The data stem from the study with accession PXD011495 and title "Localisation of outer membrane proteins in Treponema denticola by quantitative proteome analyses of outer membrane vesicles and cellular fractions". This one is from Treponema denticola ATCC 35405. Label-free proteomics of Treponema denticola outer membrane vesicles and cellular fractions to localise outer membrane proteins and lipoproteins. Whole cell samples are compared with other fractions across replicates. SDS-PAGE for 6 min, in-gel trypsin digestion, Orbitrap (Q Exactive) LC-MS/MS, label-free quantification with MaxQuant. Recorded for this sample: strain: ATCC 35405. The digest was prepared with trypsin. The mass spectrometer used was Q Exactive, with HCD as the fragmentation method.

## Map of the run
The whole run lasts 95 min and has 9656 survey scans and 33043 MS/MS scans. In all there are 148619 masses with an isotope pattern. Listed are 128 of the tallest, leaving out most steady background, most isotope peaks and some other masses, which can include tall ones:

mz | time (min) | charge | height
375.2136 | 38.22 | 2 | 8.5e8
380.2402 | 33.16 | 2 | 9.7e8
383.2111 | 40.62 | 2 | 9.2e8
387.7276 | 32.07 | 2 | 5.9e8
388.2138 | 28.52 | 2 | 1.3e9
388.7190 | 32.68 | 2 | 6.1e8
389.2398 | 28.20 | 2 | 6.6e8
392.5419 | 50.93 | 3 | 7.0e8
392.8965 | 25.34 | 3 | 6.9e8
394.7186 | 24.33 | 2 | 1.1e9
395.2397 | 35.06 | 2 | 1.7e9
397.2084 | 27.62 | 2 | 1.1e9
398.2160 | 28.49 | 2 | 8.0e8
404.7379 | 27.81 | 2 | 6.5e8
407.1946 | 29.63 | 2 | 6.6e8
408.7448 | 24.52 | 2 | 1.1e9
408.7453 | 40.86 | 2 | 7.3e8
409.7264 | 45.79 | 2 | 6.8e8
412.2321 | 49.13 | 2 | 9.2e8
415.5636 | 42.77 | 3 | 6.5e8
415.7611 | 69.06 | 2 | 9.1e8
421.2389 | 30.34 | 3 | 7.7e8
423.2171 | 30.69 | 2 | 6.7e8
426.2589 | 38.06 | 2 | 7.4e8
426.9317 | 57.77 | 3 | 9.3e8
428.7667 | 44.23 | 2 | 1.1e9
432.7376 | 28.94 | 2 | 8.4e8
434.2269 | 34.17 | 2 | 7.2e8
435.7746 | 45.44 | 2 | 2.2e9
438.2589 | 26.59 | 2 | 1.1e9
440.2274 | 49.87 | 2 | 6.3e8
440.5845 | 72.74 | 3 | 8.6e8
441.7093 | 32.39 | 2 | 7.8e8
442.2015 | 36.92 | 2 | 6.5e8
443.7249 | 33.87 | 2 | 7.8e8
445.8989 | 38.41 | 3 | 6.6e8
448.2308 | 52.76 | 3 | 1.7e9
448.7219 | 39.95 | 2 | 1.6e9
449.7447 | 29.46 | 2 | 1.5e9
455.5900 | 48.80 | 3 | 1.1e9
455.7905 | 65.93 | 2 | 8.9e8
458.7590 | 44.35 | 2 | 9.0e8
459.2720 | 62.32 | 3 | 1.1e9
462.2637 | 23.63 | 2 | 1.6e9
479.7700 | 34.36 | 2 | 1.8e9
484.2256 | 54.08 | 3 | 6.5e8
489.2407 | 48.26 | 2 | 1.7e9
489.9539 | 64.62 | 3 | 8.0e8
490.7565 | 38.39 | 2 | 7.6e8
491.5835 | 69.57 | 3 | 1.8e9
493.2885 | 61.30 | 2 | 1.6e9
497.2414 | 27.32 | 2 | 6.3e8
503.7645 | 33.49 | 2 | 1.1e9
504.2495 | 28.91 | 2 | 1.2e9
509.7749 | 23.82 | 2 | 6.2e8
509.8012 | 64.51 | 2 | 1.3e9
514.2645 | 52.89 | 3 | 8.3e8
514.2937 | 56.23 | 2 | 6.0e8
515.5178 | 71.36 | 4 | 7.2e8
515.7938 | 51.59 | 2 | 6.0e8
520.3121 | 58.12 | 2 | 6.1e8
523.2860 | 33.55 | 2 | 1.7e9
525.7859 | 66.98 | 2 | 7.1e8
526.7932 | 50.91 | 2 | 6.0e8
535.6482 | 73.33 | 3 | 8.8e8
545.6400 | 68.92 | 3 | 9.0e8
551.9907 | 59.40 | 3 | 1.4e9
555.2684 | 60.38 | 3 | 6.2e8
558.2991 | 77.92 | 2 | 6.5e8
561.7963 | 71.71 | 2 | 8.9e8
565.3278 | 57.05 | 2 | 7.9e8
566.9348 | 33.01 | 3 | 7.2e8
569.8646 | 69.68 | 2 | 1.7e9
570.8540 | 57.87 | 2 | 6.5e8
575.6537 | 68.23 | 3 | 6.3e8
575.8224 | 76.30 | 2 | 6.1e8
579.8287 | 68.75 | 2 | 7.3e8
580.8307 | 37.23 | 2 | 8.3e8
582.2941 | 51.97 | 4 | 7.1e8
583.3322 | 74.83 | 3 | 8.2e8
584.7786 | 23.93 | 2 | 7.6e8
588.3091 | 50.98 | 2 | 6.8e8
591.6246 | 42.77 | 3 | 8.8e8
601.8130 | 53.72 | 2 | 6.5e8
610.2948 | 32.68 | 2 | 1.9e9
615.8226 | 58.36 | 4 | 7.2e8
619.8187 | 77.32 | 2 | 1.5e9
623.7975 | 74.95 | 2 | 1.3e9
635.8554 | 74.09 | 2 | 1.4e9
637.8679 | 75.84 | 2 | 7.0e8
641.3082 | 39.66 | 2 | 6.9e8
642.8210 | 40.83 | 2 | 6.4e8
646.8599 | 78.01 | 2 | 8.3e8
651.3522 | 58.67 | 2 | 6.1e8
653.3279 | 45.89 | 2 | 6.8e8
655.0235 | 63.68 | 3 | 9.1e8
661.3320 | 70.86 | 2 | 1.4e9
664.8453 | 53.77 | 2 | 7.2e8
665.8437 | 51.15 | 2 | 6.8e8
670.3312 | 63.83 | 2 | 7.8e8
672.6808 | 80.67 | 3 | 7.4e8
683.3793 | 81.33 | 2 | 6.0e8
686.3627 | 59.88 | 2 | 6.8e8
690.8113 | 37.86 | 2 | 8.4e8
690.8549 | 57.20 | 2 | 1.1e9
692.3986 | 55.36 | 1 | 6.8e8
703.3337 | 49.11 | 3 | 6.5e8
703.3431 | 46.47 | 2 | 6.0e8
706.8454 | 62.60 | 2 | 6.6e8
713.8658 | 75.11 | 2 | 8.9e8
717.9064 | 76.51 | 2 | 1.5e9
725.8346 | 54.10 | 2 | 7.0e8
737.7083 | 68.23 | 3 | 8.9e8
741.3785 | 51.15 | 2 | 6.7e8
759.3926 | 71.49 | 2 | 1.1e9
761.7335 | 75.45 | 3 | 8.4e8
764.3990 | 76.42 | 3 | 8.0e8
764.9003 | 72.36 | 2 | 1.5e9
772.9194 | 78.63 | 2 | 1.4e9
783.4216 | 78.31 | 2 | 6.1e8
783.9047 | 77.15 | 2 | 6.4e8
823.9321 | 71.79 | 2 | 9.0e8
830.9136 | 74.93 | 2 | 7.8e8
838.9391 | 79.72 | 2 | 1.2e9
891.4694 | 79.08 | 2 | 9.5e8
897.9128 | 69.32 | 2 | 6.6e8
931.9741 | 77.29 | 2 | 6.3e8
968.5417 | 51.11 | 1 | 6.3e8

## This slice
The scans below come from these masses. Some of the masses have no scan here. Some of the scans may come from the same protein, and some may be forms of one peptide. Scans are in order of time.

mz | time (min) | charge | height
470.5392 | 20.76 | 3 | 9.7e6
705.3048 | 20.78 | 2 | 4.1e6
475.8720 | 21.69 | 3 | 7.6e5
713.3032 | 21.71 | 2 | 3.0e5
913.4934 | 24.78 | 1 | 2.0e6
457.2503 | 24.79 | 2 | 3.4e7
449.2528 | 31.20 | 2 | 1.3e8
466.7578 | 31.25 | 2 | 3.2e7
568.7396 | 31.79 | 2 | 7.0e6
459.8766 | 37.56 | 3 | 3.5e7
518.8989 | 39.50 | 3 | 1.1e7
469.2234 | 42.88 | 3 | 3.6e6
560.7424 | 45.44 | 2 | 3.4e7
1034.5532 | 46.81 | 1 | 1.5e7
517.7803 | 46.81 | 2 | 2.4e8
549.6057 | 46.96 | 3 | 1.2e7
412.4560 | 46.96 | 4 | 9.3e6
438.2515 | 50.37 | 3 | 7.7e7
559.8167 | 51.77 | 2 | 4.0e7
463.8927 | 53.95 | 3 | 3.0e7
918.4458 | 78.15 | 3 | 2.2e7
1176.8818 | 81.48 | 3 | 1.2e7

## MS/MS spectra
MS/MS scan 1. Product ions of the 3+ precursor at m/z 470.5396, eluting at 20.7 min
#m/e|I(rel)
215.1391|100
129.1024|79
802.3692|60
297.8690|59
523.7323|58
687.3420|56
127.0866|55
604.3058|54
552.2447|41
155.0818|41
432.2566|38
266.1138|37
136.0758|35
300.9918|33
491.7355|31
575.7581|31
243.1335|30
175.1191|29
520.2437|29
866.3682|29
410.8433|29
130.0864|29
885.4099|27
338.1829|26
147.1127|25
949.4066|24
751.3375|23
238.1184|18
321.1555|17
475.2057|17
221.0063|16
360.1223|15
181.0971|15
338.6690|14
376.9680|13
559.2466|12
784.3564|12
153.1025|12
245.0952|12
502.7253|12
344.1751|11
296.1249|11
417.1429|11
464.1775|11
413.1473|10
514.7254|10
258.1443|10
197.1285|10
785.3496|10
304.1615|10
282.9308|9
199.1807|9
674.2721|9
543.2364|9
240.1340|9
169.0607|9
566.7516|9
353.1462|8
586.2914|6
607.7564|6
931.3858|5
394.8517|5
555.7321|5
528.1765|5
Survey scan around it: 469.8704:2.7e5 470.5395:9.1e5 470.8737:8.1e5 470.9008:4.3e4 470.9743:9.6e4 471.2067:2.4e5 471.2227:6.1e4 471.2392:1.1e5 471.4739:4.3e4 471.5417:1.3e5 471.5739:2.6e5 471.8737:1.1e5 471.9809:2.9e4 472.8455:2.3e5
Peak assignments: 129.1024 -> y1-H2O; 130.0864 -> y1-NH3; 147.1127 -> y1; 215.1391 -> a2; 243.1335 -> b2; 258.1443 -> y2-H2O; 360.1223 -> internal PM[Oxidation]D; 417.1429 -> internal GPM[Oxidation]D; 432.2566 -> y3; 523.7323 -> y9-CH4SO²⁺; 555.7321 -> y9²⁺; 586.2914 -> y5-H2O; 604.3058 -> y5; 687.3420 -> y6-CH4SO; 751.3375 -> y6; 802.3692 -> y7-CH4SO; 866.3682 -> y7; 949.4066 -> y8-CH4SO
Best hit: IEGPM[Oxidation]DM[Oxidation]GDREK
Confidence in the match: very high

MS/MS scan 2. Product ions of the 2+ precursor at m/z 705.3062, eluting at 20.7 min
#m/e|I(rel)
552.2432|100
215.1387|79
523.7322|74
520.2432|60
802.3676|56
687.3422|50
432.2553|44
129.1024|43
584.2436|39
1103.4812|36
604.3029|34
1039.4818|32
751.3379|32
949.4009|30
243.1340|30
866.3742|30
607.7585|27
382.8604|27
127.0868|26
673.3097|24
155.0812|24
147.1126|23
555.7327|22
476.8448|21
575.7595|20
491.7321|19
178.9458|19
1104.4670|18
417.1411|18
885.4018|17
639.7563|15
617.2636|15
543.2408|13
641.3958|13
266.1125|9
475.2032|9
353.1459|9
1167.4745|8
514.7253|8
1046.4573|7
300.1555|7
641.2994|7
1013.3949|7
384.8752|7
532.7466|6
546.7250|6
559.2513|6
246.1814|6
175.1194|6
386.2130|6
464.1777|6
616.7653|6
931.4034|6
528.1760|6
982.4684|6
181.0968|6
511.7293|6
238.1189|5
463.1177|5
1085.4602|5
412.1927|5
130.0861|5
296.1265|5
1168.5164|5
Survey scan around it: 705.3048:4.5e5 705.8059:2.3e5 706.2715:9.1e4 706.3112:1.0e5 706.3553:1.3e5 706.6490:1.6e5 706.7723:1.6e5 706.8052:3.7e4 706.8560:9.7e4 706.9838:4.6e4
The same neutral mass as scan 1, at another charge and at about the same time. Recurring here: scan 1's b2, y1, y3, y5, y6, y7 and y9²⁺.
Peak assignments: 129.1024 -> y1-H2O; 130.0861 -> y1-NH3; 147.1126 -> y1; 215.1387 -> a2; 243.1340 -> b2; 300.1555 -> b3; 417.1411 -> internal GPM[Oxidation]D; 432.2553 -> y3; 523.7322 -> y9-CH4SO²⁺; 546.7250 -> y9-H2O²⁺; 552.2432 -> y10-CH4SO²⁺; 555.7327 -> y9²⁺; 584.2436 -> y10²⁺; 604.3029 -> y5; 639.7563 -> y11-H2O²⁺; 673.3097 -> parent-CH4SO²⁺; 687.3422 -> y6-CH4SO; 751.3379 -> y6; 802.3676 -> y7-CH4SO; 866.3742 -> y7; 949.4009 -> y8-CH4SO; 1013.3949 -> y8; 1046.4573 -> y9-CH4SO; 1103.4812 -> y10-CH4SO; 1167.4745 -> y10
Best hit: IEGPM[Oxidation]DM[Oxidation]GDREK
Confidence in the match: very high

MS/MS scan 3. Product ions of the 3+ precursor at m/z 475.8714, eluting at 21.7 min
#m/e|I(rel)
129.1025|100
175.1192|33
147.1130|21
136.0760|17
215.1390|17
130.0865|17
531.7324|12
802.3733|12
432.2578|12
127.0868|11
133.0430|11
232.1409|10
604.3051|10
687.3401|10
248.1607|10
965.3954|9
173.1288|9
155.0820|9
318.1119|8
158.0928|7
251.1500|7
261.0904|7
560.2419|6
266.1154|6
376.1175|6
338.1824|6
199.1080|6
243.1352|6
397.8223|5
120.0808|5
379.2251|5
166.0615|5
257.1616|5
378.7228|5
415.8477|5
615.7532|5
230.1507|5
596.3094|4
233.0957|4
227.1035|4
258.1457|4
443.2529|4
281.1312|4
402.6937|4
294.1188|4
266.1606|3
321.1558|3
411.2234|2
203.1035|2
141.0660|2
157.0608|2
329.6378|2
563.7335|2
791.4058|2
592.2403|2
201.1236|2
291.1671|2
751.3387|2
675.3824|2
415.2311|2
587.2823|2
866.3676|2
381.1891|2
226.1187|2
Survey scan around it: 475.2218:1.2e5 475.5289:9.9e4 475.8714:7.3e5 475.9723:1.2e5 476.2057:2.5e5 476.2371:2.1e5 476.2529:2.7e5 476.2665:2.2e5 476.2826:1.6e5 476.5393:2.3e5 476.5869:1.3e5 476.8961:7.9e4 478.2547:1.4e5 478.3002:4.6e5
Compared with scan 2, the neutral mass is about 15.99 Da heavier. The peaks in common include scan 2's b2, y1, y3, y5, y6 and y7. Shifted by that mass, divided by the ion's charge: that scan's y9²⁺ to 563.7335, y10²⁺ to 592.2403.
Peak assignments: 129.1025 -> y1-H2O; 130.0865 -> y1-NH3; 147.1130 -> y1; 215.1390 -> a2; 243.1352 -> b2; 258.1457 -> y2-H2O; 318.1119 -> internal GPM[Dioxidation]; 376.1175 -> internal PM[Dioxidation]D; 415.2311 -> y3-NH3; 432.2578 -> y3; 531.7324 -> y9-CH4SO²⁺; 560.2419 -> b5; 563.7335 -> y9²⁺; 587.2823 -> y5-NH3; 592.2403 -> y10²⁺; 604.3051 -> y5; 687.3401 -> y6-CH4SO; 751.3387 -> y6; 802.3733 -> y7-CH4SO; 866.3676 -> y7; 965.3954 -> y8-CH4SO
Best hit: IEGPM[Dioxidation]DM[Oxidation]GDREK
Confidence in the match: high

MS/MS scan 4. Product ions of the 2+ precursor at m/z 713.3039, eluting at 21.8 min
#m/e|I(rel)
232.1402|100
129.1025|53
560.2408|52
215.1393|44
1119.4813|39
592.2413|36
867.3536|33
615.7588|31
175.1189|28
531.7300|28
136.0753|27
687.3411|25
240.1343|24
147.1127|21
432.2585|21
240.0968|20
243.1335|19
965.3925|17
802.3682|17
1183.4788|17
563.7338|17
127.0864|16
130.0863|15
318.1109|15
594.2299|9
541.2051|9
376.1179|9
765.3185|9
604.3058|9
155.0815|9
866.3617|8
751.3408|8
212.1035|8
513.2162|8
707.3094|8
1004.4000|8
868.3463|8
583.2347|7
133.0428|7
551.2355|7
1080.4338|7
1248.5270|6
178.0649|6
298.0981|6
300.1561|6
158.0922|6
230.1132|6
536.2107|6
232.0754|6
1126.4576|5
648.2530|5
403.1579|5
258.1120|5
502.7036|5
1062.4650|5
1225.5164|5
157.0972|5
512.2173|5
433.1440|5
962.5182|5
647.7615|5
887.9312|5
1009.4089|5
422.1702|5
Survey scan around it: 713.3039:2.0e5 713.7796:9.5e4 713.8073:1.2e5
Same neutral mass as scan 3, in a different charge state and at about the same time. The peaks in common include that scan's b5, y1, y3, y5, y6, y7, y9²⁺ and y10²⁺.
Peak assignments: 129.1025 -> y1-H2O; 130.0863 -> y1-NH3; 147.1127 -> y1; 215.1393 -> a2; 243.1335 -> b2; 300.1561 -> b3; 318.1109 -> internal GPM[Dioxidation]; 376.1179 -> internal PM[Dioxidation]D; 432.2585 -> y3; 531.7300 -> y9-CH4SO²⁺; 560.2408 -> b5; 563.7338 -> y9²⁺; 583.2347 -> y10-H2O²⁺; 592.2413 -> y10²⁺; 604.3058 -> y5; 647.7615 -> y11-H2O²⁺; 648.2530 -> y11-NH3²⁺; 687.3411 -> y6-CH4SO; 751.3408 -> y6; 802.3682 -> y7-CH4SO; 866.3617 -> y7; 1119.4813 -> y10-CH4SO; 1126.4576 -> y9; 1183.4788 -> y10; 1248.5270 -> y11-CH4SO
Best hit: IEGPM[Dioxidation]DM[Oxidation]GDREK
Confidence in the match: high

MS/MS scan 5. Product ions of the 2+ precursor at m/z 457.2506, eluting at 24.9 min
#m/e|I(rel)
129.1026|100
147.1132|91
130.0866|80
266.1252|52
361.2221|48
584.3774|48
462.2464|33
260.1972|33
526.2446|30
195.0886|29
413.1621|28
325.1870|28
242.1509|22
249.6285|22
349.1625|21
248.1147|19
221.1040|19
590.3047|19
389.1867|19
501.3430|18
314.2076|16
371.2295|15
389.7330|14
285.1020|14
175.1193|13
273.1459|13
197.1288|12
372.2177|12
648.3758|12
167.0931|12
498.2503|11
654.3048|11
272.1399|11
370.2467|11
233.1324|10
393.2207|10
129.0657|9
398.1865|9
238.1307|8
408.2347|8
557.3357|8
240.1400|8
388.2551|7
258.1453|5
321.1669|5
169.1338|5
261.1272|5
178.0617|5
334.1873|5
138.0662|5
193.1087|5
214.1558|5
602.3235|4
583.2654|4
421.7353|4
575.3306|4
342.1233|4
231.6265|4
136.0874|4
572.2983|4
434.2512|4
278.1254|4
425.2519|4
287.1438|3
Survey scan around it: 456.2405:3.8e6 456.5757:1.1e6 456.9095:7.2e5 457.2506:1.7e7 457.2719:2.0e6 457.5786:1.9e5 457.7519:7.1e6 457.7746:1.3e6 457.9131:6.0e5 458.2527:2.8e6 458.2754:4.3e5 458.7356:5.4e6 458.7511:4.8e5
Peak assignments: 129.0657 -> b2; 129.1026 -> y1-H2O; 130.0866 -> y1-NH3; 147.1132 -> y1; 238.1307 -> a3; 248.1147 -> b3-H2O; 260.1972 -> y2; 266.1252 -> b3; 342.1233 -> internal GHM[Oxidation]; 349.1625 -> b4-CH4SO; 361.2221 -> y6-CH4SO²⁺; 370.2467 -> y3-H2O; 371.2295 -> y3-NH3; 388.2551 -> y3; 389.1867 -> internal M[Oxidation]IQ; 389.7330 -> y7-CH4SO²⁺; 393.2207 -> y6²⁺; 398.1865 -> internal HM[Oxidation]I; 413.1621 -> b4; 421.7353 -> y7²⁺; 425.2519 -> parent-CH4SO²⁺; 462.2464 -> b5-CH4SO; 498.2503 -> a5; 501.3430 -> y4; 526.2446 -> b5; 584.3774 -> y5-CH4SO; 590.3047 -> b6-CH4SO; 648.3758 -> y5; 654.3048 -> b6
Best hit: AGHM[Oxidation]IQIK
Confidence in the match: very high

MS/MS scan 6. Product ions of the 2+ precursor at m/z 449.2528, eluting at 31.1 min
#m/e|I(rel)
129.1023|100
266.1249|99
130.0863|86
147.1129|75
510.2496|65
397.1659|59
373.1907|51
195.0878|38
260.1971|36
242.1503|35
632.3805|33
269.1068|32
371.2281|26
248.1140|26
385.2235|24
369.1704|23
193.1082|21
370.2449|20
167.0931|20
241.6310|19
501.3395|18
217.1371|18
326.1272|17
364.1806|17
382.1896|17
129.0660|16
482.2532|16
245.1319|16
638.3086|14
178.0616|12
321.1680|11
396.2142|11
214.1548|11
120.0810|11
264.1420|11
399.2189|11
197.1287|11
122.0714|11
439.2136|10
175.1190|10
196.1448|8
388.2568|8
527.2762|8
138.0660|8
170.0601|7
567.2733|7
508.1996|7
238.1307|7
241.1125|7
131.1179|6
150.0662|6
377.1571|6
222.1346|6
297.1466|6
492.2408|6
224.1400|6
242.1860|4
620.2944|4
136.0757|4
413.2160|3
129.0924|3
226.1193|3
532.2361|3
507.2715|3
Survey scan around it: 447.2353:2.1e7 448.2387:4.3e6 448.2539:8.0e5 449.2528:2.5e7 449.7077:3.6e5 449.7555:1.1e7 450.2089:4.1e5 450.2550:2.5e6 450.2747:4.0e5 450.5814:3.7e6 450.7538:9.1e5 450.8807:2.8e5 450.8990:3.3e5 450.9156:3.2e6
Against scan 5, this peptide measures about 16.00 Da lighter. The peaks in common include that scan's b2, b3, y1, y2, y3 and y4. Moved by the same mass, divided by the ion's charge: that scan's b4 to 397.1659, b5 to 510.2496, b6 to 638.3086, y5 to 632.3805, y6²⁺ to 385.2235.
Peak assignments: 129.0660 -> b2; 129.1023 -> y1-H2O; 130.0863 -> y1-NH3; 147.1129 -> y1; 167.0931 -> internal GH-CO; 195.0878 -> internal GH; 214.1548 -> internal IQ-CO; 217.1371 -> internal MI-CO; 238.1307 -> a3; 241.1125 -> internal HM-CO; 242.1503 -> internal IQ; 242.1860 -> y2-H2O; 245.1319 -> internal MI; 248.1140 -> b3-H2O; 260.1971 -> y2; 266.1249 -> b3; 269.1068 -> internal HM; 326.1272 -> internal GHM; 369.1704 -> a4; 370.2449 -> y3-H2O; 371.2281 -> y3-NH3; 373.1907 -> internal MIQ; 382.1896 -> internal HMI; 385.2235 -> y6²⁺; 388.2568 -> y3; 397.1659 -> b4; 439.2136 -> internal GHMI; 482.2532 -> a5; 492.2408 -> b5-H2O; 501.3395 -> y4; 510.2496 -> b5; 620.2944 -> b6-H2O; 632.3805 -> y5; 638.3086 -> b6
Best hit: AGHMIQIK
Confidence in the match: very high

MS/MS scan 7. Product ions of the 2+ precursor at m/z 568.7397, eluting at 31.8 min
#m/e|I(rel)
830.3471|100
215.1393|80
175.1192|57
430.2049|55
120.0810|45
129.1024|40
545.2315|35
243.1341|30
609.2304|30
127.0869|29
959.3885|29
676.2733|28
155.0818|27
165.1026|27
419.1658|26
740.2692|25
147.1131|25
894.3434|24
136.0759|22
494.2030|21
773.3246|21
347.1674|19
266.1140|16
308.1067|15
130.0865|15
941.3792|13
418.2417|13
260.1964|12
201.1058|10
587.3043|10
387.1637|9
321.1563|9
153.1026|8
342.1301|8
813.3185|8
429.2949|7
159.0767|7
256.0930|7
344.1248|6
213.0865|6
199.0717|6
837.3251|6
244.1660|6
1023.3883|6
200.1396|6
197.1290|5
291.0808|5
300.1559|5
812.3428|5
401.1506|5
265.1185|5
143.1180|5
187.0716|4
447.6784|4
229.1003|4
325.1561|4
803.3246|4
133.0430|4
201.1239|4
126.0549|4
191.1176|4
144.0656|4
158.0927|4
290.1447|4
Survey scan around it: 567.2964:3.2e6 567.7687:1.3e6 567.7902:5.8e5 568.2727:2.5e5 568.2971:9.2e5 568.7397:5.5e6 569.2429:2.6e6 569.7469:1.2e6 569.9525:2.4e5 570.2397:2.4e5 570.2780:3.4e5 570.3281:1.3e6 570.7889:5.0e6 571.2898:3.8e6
Relative to scan 2, the neutral mass is about 273.13 Da lighter. Recurring here: scan 2's b2 and b3. Shifted by that mass, divided by the ion's charge: that scan's y8 to 740.2692 (y6 here), y9²⁺ to 419.1658 (y7²⁺ here), y10 to 894.3434 (y8 here), y10²⁺ to 447.6784 (y8²⁺ here).
Peak assignments: 158.0927 -> y1-NH3; 175.1192 -> y1; 215.1393 -> a2; 243.1341 -> b2; 290.1447 -> y2; 300.1559 -> b3; 344.1248 -> internal PMD; 347.1674 -> y3; 387.1637 -> y7-CH4SO²⁺; 401.1506 -> internal GPMD; 419.1658 -> y7²⁺; 430.2049 -> y4-CH4SO; 447.6784 -> y8²⁺; 494.2030 -> y4; 545.2315 -> y5-CH4SO; 609.2304 -> y5; 676.2733 -> y6-CH4SO; 740.2692 -> y6; 773.3246 -> y7-CH4SO; 830.3471 -> y8-CH4SO; 837.3251 -> y7; 894.3434 -> y8; 959.3885 -> y9-CH4SO; 1023.3883 -> y9
Best hit: IEGPMDM[Oxidation]GDR
Confidence in the match: very high

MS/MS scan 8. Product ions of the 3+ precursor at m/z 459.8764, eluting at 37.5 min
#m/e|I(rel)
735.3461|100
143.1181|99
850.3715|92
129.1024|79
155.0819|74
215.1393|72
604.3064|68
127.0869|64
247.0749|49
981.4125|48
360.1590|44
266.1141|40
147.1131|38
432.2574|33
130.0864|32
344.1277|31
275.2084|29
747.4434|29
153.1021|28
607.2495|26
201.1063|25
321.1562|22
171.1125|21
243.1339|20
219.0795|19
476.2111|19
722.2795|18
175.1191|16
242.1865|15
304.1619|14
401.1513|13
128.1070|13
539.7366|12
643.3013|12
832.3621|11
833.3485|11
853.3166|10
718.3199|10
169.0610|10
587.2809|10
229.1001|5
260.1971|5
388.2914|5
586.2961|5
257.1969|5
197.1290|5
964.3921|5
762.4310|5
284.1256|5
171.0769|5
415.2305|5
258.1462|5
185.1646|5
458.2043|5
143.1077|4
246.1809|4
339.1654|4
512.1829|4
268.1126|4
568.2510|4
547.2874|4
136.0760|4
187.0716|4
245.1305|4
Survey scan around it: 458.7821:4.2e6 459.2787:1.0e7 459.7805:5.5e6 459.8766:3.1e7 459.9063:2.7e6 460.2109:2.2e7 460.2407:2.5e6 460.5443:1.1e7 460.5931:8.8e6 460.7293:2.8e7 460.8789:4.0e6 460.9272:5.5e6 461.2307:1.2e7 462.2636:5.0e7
Against scan 1, the neutral mass is about 31.99 Da lighter. The peaks in common include that scan's b2, y1, y3 and y5. Moved by the same mass, divided by the ion's charge: scan 1's y9²⁺ to 539.7366.
Peak assignments: 127.0869 -> internal GP-CO; 129.1024 -> y1-H2O; 130.0864 -> y1-NH3; 147.1131 -> y1; 155.0819 -> internal GP; 169.0610 -> internal EG-H2O; 187.0716 -> internal EG; 201.1063 -> internal PM-CO; 215.1393 -> a2; 219.0795 -> internal MD-CO; 229.1001 -> internal PM; 243.1339 -> b2; 247.0749 -> internal MD; 258.1462 -> y2-H2O; 266.1141 -> internal EGP-H2O; 284.1256 -> internal EGP; 344.1277 -> internal PMD; 360.1590 -> y9³⁺; 401.1513 -> internal GPMD; 415.2305 -> y3-NH3; 432.2574 -> y3; 539.7366 -> y9²⁺; 547.2874 -> y4; 568.2510 -> y10²⁺; 586.2961 -> y5-H2O; 587.2809 -> y5-NH3; 604.3064 -> y5; 607.2495 -> b11-H2O²⁺; 718.3199 -> y6-NH3; 735.3461 -> y6; 832.3621 -> y7-H2O; 833.3485 -> y7-NH3; 850.3715 -> y7; 964.3921 -> y8-NH3; 981.4125 -> y8
Best hit: IEGPMDMGDREK
Confidence in the match: very high

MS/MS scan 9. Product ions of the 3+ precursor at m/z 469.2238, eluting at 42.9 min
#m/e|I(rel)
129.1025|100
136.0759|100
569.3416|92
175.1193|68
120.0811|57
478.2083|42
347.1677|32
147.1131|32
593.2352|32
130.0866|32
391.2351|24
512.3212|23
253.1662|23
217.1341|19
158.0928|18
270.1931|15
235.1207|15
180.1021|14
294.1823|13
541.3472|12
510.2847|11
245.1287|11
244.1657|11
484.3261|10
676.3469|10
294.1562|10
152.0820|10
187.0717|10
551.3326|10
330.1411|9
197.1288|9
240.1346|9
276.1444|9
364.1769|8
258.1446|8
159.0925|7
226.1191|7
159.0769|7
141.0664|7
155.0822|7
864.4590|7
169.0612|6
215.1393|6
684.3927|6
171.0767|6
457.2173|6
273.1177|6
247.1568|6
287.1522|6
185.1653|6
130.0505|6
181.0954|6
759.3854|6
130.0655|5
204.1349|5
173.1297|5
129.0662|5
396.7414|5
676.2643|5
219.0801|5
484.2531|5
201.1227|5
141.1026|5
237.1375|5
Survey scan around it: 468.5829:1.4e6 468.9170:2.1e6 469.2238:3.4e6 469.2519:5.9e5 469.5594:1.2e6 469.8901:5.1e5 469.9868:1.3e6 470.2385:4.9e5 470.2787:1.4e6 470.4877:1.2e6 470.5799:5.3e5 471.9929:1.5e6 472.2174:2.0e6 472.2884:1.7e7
Compared with scan 7, the neutral mass is about 269.18 Da heavier. The peaks in common include scan 7's y1 and y3. Moved by the same mass: scan 7's b2 to 512.3212 (b4 here), b3 to 569.3416 (b5 here).
Peak assignments: 158.0928 -> y1-NH3; 175.1193 -> y1; 253.1662 -> b2-NH3; 270.1931 -> b2; 273.1177 -> y2-NH3; 330.1411 -> y3-NH3; 347.1677 -> y3; 478.2083 -> y4; 484.3261 -> a4; 512.3212 -> b4; 541.3472 -> a5; 551.3326 -> b5-H2O; 569.3416 -> b5; 593.2352 -> y5; 864.4590 -> b8-CH4SO
Best hit: LRIEGPM[Oxidation]DMGDR
Confidence in the match: very high

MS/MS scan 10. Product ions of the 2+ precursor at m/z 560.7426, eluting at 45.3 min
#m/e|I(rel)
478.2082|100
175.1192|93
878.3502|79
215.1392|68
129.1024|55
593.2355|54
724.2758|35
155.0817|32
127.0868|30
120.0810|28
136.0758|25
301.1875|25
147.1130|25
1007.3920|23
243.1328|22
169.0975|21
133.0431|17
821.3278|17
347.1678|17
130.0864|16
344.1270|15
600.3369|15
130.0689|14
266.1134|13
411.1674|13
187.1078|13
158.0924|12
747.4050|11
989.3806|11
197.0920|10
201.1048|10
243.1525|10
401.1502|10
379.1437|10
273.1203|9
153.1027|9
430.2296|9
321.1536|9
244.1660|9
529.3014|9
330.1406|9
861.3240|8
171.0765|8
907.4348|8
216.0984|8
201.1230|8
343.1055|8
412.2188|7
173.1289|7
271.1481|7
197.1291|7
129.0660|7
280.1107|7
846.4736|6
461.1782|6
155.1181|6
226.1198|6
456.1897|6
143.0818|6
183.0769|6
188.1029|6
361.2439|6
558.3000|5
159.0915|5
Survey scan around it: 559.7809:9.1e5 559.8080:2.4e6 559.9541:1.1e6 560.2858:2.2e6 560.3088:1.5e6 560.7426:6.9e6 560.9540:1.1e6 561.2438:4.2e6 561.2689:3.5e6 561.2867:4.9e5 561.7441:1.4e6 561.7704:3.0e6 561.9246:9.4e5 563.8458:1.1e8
Against scan 7, the neutral mass is about 15.99 Da lighter. Recurring here: scan 7's b2, y1 and y3. Moved by the same mass, divided by the ion's charge: scan 7's y4 to 478.2082, y5 to 593.2355, y6 to 724.2758, y7 to 821.3278, y7²⁺ to 411.1674.
Peak assignments: 127.0868 -> internal GP-CO; 155.0817 -> internal GP; 158.0924 -> y1-NH3; 175.1192 -> y1; 215.1392 -> a2; 243.1328 -> b2; 273.1203 -> y2-NH3; 330.1406 -> y3-NH3; 344.1270 -> internal PMD; 347.1678 -> y3; 401.1502 -> internal GPMD; 411.1674 -> y7²⁺; 461.1782 -> y4-NH3; 478.2082 -> y4; 593.2355 -> y5; 724.2758 -> y6; 821.3278 -> y7; 861.3240 -> y8-NH3; 878.3502 -> y8; 989.3806 -> y9-H2O; 1007.3920 -> y9
Best hit: IEGPMDMGDR
Confidence in the match: very high

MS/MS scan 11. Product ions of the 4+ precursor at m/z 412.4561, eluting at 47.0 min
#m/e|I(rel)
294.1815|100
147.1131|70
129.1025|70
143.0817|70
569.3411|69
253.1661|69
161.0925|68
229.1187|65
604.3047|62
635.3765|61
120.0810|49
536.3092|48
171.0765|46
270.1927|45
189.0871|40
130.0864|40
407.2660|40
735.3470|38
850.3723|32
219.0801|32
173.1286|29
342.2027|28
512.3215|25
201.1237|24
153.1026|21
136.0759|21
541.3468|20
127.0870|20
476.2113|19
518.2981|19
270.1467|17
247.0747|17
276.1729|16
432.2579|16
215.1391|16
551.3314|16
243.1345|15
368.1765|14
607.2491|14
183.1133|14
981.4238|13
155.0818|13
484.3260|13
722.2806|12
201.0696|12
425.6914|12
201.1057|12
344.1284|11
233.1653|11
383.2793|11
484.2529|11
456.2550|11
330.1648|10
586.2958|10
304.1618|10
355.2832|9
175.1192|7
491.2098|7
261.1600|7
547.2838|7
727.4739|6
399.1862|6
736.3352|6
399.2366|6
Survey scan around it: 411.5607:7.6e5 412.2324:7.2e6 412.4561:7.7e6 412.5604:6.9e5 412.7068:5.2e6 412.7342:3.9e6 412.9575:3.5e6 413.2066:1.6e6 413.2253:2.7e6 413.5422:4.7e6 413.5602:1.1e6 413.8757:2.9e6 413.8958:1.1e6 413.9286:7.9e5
Against scan 8, the neutral mass is about 269.19 Da heavier. Shared peaks include that scan's y1, y3, y4, y5, y6, y7 and y8. Moved by the same mass: that scan's b2 to 512.3215 (b4 here).
Peak assignments: 127.0870 -> b2-NH3²⁺; 129.1025 -> y1-H2O; 130.0864 -> y1-NH3; 147.1131 -> y1; 253.1661 -> b2-NH3; 270.1927 -> b2; 276.1729 -> b5-H2O²⁺; 344.1284 -> internal PMD; 355.2832 -> a3; 368.1765 -> y6²⁺; 383.2793 -> b3; 399.2366 -> internal RIE; 425.6914 -> y7²⁺; 432.2579 -> y3; 456.2550 -> internal RIEG; 484.3260 -> a4; 491.2098 -> y8²⁺; 512.3215 -> b4; 541.3468 -> a5; 547.2838 -> y4; 551.3314 -> b5-H2O; 569.3411 -> b5; 586.2958 -> y5-H2O; 604.3047 -> y5; 735.3470 -> y6; 850.3723 -> y7; 981.4238 -> y8
Best hit: LRIEGPMDMGDREK
Confidence in the match: very high

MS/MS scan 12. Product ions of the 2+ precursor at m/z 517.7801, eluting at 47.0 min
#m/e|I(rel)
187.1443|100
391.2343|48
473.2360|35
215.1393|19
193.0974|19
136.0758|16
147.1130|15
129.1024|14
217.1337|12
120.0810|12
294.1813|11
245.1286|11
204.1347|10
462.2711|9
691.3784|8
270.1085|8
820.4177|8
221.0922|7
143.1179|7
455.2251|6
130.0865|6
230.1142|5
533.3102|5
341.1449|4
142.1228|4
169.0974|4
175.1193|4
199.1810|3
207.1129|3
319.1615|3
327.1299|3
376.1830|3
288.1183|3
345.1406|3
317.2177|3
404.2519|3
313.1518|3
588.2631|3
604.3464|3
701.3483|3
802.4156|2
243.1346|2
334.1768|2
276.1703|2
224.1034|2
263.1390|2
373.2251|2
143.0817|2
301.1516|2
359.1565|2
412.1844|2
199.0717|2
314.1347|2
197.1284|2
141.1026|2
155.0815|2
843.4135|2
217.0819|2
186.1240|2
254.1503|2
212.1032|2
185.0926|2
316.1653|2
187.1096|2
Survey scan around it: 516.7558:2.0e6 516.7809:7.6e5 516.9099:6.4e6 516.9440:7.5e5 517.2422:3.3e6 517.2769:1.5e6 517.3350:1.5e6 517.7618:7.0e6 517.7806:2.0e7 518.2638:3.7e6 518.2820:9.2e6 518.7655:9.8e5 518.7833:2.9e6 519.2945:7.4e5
Peak assignments: 120.0810 -> imm(F); 129.1024 -> y1-H2O; 130.0865 -> y1-NH3; 141.1026 -> internal AP-CO; 143.0817 -> internal AA; 147.1130 -> y1; 169.0974 -> internal AP; 187.1443 -> a2; 197.1284 -> b2-H2O; 199.0717 -> internal ES-H2O; 212.1032 -> internal SAA-H2O; 215.1393 -> b2; 217.0819 -> internal ES; 217.1337 -> internal PF-CO; 230.1142 -> internal SAA; 243.1346 -> internal LE; 245.1286 -> internal PF; 270.1085 -> internal ESA-H2O; 276.1703 -> y2-H2O; 288.1183 -> internal ESA; 294.1813 -> y2; 301.1516 -> internal SAAA; 316.1653 -> internal APF; 359.1565 -> internal ESAA; 373.2251 -> y3-H2O; 391.2343 -> y3; 462.2711 -> y4; 533.3102 -> y5; 604.3464 -> y6; 691.3784 -> y7; 802.4156 -> y8-H2O; 820.4177 -> y8
Best hit: TLESAAAPFK
Confidence in the match: very high
Apparently also in the isolation window: GYIIDPGDGK, 2+, precursor 517.76. Ions: 204.1347 -> y2; 221.0922 -> b2; 319.1615 -> y3; 334.1768 -> b3; 376.1830 -> y4; 473.2360 -> y5; 588.2631 -> y6; 701.3483 -> y7

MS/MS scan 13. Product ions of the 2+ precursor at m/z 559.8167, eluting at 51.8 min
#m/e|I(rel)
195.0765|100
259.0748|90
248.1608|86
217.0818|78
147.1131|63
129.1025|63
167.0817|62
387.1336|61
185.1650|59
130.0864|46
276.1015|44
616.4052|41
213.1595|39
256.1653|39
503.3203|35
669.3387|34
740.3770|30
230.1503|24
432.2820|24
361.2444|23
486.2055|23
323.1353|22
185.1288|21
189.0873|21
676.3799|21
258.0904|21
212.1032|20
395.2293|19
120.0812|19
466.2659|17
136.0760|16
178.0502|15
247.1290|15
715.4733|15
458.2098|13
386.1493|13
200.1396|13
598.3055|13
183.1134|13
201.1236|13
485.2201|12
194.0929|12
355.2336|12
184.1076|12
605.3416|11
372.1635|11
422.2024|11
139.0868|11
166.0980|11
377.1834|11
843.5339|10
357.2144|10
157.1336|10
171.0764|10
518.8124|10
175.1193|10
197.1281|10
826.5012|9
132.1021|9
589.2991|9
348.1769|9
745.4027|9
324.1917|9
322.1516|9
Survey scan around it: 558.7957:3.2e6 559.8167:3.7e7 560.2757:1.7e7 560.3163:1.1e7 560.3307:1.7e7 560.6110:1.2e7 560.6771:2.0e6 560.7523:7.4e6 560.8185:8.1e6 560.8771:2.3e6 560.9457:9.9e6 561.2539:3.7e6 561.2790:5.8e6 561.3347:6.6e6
Peak assignments: 129.1025 -> y1-H2O; 130.0864 -> y1-NH3; 147.1131 -> y1; 157.1336 -> internal LA-CO; 185.1288 -> internal LA; 185.1650 -> internal VL-CO; 212.1032 -> b2-CH4SO; 213.1595 -> internal VL; 230.1503 -> y2-H2O; 248.1608 -> y2; 256.1653 -> internal LAA; 258.0904 -> b2-H2O; 259.0748 -> b2-NH3; 276.1015 -> b2; 355.2336 -> internal VLAA; 357.2144 -> internal AALT; 361.2444 -> y3; 386.1493 -> b3-H2O; 387.1336 -> b3-NH3; 432.2820 -> y4; 485.2201 -> b4-H2O; 486.2055 -> b4-NH3; 503.3203 -> y5; 598.3055 -> b5-H2O; 616.4052 -> y6; 669.3387 -> b6-H2O; 715.4733 -> y7; 740.3770 -> b7-H2O; 826.5012 -> y8-NH3; 843.5339 -> y8
Best hit: QM[Oxidation]QVLAALTK
Confidence in the match: very high

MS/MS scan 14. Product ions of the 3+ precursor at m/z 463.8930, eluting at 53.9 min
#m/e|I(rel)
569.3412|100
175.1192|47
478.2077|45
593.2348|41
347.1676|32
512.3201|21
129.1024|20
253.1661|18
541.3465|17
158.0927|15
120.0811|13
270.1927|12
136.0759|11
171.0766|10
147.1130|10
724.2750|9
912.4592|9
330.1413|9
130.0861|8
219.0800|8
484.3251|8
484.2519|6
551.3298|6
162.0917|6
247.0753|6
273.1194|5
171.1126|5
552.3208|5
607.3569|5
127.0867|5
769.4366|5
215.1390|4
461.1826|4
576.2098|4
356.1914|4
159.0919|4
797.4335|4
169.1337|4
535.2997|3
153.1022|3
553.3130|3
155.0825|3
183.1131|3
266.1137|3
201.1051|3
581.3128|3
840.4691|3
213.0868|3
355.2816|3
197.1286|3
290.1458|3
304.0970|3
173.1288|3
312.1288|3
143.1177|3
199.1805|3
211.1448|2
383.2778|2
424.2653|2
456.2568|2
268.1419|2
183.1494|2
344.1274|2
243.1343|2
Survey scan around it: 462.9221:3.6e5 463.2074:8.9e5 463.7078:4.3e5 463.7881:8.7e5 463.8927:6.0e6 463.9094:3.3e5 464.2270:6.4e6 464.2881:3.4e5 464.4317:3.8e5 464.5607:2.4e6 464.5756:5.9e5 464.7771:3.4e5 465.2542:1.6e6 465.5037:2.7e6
Relative to scan 9, the neutral mass is about 15.99 Da lighter. The peaks in common include that scan's b2, b4, b5, y1, y3, y4 and y5.
Peak assignments: 127.0867 -> b2-NH3²⁺; 155.0825 -> internal GP; 158.0927 -> y1-NH3; 175.1192 -> y1; 215.1390 -> internal IE-CO; 219.0800 -> internal MD-CO; 243.1343 -> internal IE; 247.0753 -> internal MD; 253.1661 -> b2-NH3; 270.1927 -> b2; 273.1194 -> y2-NH3; 290.1458 -> y2; 304.0970 -> internal DMG; 330.1413 -> y3-NH3; 344.1274 -> internal PMD; 347.1676 -> y3; 355.2816 -> a3; 383.2778 -> b3; 456.2568 -> internal RIEG; 461.1826 -> y4-NH3; 478.2077 -> y4; 484.3251 -> a4; 512.3201 -> b4; 541.3465 -> a5; 551.3298 -> b5-H2O; 569.3412 -> b5; 576.2098 -> y5-NH3; 593.2348 -> y5; 724.2750 -> y6; 769.4366 -> a7; 797.4335 -> b7; 912.4592 -> b8
Best hit: LRIEGPMDMGDR
Confidence in the match: very high

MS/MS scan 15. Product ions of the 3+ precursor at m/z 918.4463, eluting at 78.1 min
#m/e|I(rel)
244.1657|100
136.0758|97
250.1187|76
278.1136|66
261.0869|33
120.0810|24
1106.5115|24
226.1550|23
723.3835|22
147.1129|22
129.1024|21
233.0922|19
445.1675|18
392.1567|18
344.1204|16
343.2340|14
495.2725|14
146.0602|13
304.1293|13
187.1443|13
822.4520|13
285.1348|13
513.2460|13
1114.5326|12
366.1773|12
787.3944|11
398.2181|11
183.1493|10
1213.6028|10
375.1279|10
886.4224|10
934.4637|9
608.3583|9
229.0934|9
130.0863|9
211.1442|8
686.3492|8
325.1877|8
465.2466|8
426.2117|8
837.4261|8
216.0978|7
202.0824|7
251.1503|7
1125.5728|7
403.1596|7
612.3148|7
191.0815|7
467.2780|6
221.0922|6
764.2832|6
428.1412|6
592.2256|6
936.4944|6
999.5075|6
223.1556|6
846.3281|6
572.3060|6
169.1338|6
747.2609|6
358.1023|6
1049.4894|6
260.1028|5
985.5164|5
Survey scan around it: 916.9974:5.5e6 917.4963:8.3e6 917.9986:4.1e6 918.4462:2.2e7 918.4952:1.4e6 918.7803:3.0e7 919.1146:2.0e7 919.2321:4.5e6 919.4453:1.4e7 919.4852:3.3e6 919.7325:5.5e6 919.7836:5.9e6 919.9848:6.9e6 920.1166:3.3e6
Peak assignments: 120.0810 -> imm(F); 129.1024 -> y1-H2O; 130.0863 -> y1-NH3; 136.0758 -> imm(Y); 147.1129 -> y1; 183.1493 -> internal PI-CO; 211.1442 -> internal PI; 216.0978 -> internal TN; 221.0922 -> internal YG; 223.1556 -> internal HI-CO; 226.1550 -> y2-H2O; 229.0934 -> internal NN; 244.1657 -> y2; 250.1187 -> a2; 251.1503 -> internal HI; 260.1028 -> b2-H2O; 261.0869 -> b2-NH3; 278.1136 -> b2; 285.1348 -> internal FH; 325.1877 -> internal NPI; 343.2340 -> y3; 344.1204 -> internal NND; 366.1773 -> internal HID; 375.1279 -> b3-NH3; 392.1567 -> b3; 398.2181 -> internal IFH; 445.1675 -> internal TNND; 465.2466 -> internal HIDV; 495.2725 -> internal PIFH; 513.2460 -> internal FHID; 572.3060 -> y5; 608.3583 -> internal PIFHI; 686.3492 -> y6; 723.3835 -> internal PIFHID; 787.3944 -> y7; 886.4224 -> b7; 934.4637 -> y8; 999.5075 -> b8; 1049.4894 -> y9; 1106.5115 -> y10; 1114.5326 -> b9; 1213.6028 -> b10
Best hit: NYNPIFHIDVYGTIGDFTNNDVPK
Confidence in the match: very high

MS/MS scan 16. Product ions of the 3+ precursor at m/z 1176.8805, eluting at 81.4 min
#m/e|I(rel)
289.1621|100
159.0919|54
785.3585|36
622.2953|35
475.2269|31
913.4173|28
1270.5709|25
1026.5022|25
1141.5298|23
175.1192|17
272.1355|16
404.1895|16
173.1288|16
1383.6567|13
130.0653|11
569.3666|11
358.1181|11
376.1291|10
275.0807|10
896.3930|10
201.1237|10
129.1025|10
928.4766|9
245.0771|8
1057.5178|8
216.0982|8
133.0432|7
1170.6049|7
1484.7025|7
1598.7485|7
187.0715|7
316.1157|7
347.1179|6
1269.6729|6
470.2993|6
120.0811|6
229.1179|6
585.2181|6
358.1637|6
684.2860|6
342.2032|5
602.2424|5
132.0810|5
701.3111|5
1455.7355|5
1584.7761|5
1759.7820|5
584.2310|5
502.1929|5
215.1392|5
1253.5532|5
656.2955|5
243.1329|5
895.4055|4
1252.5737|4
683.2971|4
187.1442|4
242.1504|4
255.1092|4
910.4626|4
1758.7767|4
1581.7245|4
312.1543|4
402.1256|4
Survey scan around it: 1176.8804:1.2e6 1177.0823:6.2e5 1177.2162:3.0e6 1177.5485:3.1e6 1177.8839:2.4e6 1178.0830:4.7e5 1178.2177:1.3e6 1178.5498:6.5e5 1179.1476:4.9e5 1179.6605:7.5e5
Peak assignments: 120.0811 -> imm(F); 133.0432 -> imm(C(cam)); 159.0919 -> imm(W); 173.1288 -> a2; 175.1192 -> y1; 187.0715 -> internal AD; 187.1442 -> internal TL-CO; 201.1237 -> b2; 215.1392 -> internal TL; 216.0982 -> internal NT; 229.1179 -> internal LD; 242.1504 -> internal IQ; 243.1329 -> internal EL; 245.0771 -> internal DE; 272.1355 -> y2-NH3; 275.0807 -> internal C[Carbamidomethyl]N; 289.1621 -> y2; 316.1157 -> internal ADE; 342.2032 -> internal VEL; 347.1179 -> internal WC[Carbamidomethyl]; 358.1181 -> internal C[Carbamidomethyl]NT-H2O; 358.1637 -> internal LED; 376.1291 -> internal C[Carbamidomethyl]NT; 402.1256 -> internal DDNG; 404.1895 -> y3; 470.2993 -> internal KVEL; 475.2269 -> y4; 502.1929 -> internal ADEW; 584.2310 -> b6-H2O; 585.2181 -> b6-NH3; 602.2424 -> b6; 622.2953 -> y5; 683.2971 -> b7-H2O; 684.2860 -> b7-NH3; 701.3111 -> b7; 785.3585 -> y6; 895.4055 -> y7-H2O; 896.3930 -> y7-NH3; 910.4626 -> b9-H2O; 913.4173 -> y7; 928.4766 -> b9; 1026.5022 -> y8; 1057.5178 -> b10; 1141.5298 -> y9; 1170.6049 -> b11; 1253.5532 -> y10-NH3; 1269.6729 -> b12; 1270.5709 -> y10; 1383.6567 -> y11; 1455.7355 -> b14; 1484.7025 -> y12; 1581.7245 -> y13-NH3; 1584.7761 -> b15; 1598.7485 -> y13; 1758.7767 -> y14; 1759.7820 -> y14 M+1
Best hit: SLDDNGVKVELVADEWC[Carbamidomethyl]NTLEDIQYFADNR
Confidence in the match: very high

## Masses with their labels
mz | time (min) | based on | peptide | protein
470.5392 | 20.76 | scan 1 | IEGPM[Oxidation]DM[Oxidation]GDREK | methylaspartate ammonia-lyase (Q73KI3)
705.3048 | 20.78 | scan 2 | IEGPM[Oxidation]DM[Oxidation]GDREK | methylaspartate ammonia-lyase (Q73KI3)
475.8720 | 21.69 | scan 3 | IEGPM[Dioxidation]DM[Oxidation]GDREK | methylaspartate ammonia-lyase (Q73KI3)
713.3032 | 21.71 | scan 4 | IEGPM[Dioxidation]DM[Oxidation]GDREK | methylaspartate ammonia-lyase (Q73KI3)
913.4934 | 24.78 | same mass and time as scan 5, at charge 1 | AGHM[Oxidation]IQIK | methylaspartate ammonia-lyase (Q73KI3)
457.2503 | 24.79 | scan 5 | AGHM[Oxidation]IQIK | methylaspartate ammonia-lyase (Q73KI3)
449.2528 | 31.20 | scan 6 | AGHMIQIK | methylaspartate ammonia-lyase (Q73KI3)
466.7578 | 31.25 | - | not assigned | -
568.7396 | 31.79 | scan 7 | IEGPMDM[Oxidation]GDR | methylaspartate ammonia-lyase (Q73KI3)
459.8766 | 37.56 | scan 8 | IEGPMDMGDREK | methylaspartate ammonia-lyase (Q73KI3)
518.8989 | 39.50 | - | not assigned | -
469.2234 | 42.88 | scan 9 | LRIEGPM[Oxidation]DMGDR | methylaspartate ammonia-lyase (Q73KI3)
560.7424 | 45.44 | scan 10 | IEGPMDMGDR | methylaspartate ammonia-lyase (Q73KI3)
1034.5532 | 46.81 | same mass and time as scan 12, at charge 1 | TLESAAAPFK | methylaspartate ammonia-lyase (Q73KI3)
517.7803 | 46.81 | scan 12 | TLESAAAPFK | methylaspartate ammonia-lyase (Q73KI3)
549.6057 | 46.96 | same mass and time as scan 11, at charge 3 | LRIEGPMDMGDREK | methylaspartate ammonia-lyase (Q73KI3)
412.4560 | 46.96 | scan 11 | LRIEGPMDMGDREK | methylaspartate ammonia-lyase (Q73KI3)
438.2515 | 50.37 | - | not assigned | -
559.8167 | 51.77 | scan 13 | QM[Oxidation]QVLAALTK | methylaspartate ammonia-lyase (Q73KI3)
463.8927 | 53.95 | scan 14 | LRIEGPMDMGDR | methylaspartate ammonia-lyase (Q73KI3)
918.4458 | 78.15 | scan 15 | NYNPIFHIDVYGTIGDFTNNDVPK | methylaspartate ammonia-lyase (Q73KI3)
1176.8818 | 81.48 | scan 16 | SLDDNGVKVELVADEWC[Carbamidomethyl]NTLEDIQYFADNR | methylaspartate ammonia-lyase (Q73KI3)

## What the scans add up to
- Scans 1, 2, 3, 4, 5, 6, 7, 8, 9, 10, 11, 12, 13, 14, 15 and 16: 9 peptides of methylaspartate ammonia-lyase (TDE_2235, Q73KI3). These scans cover residues 230-253 and 260-331 of its 412 residues.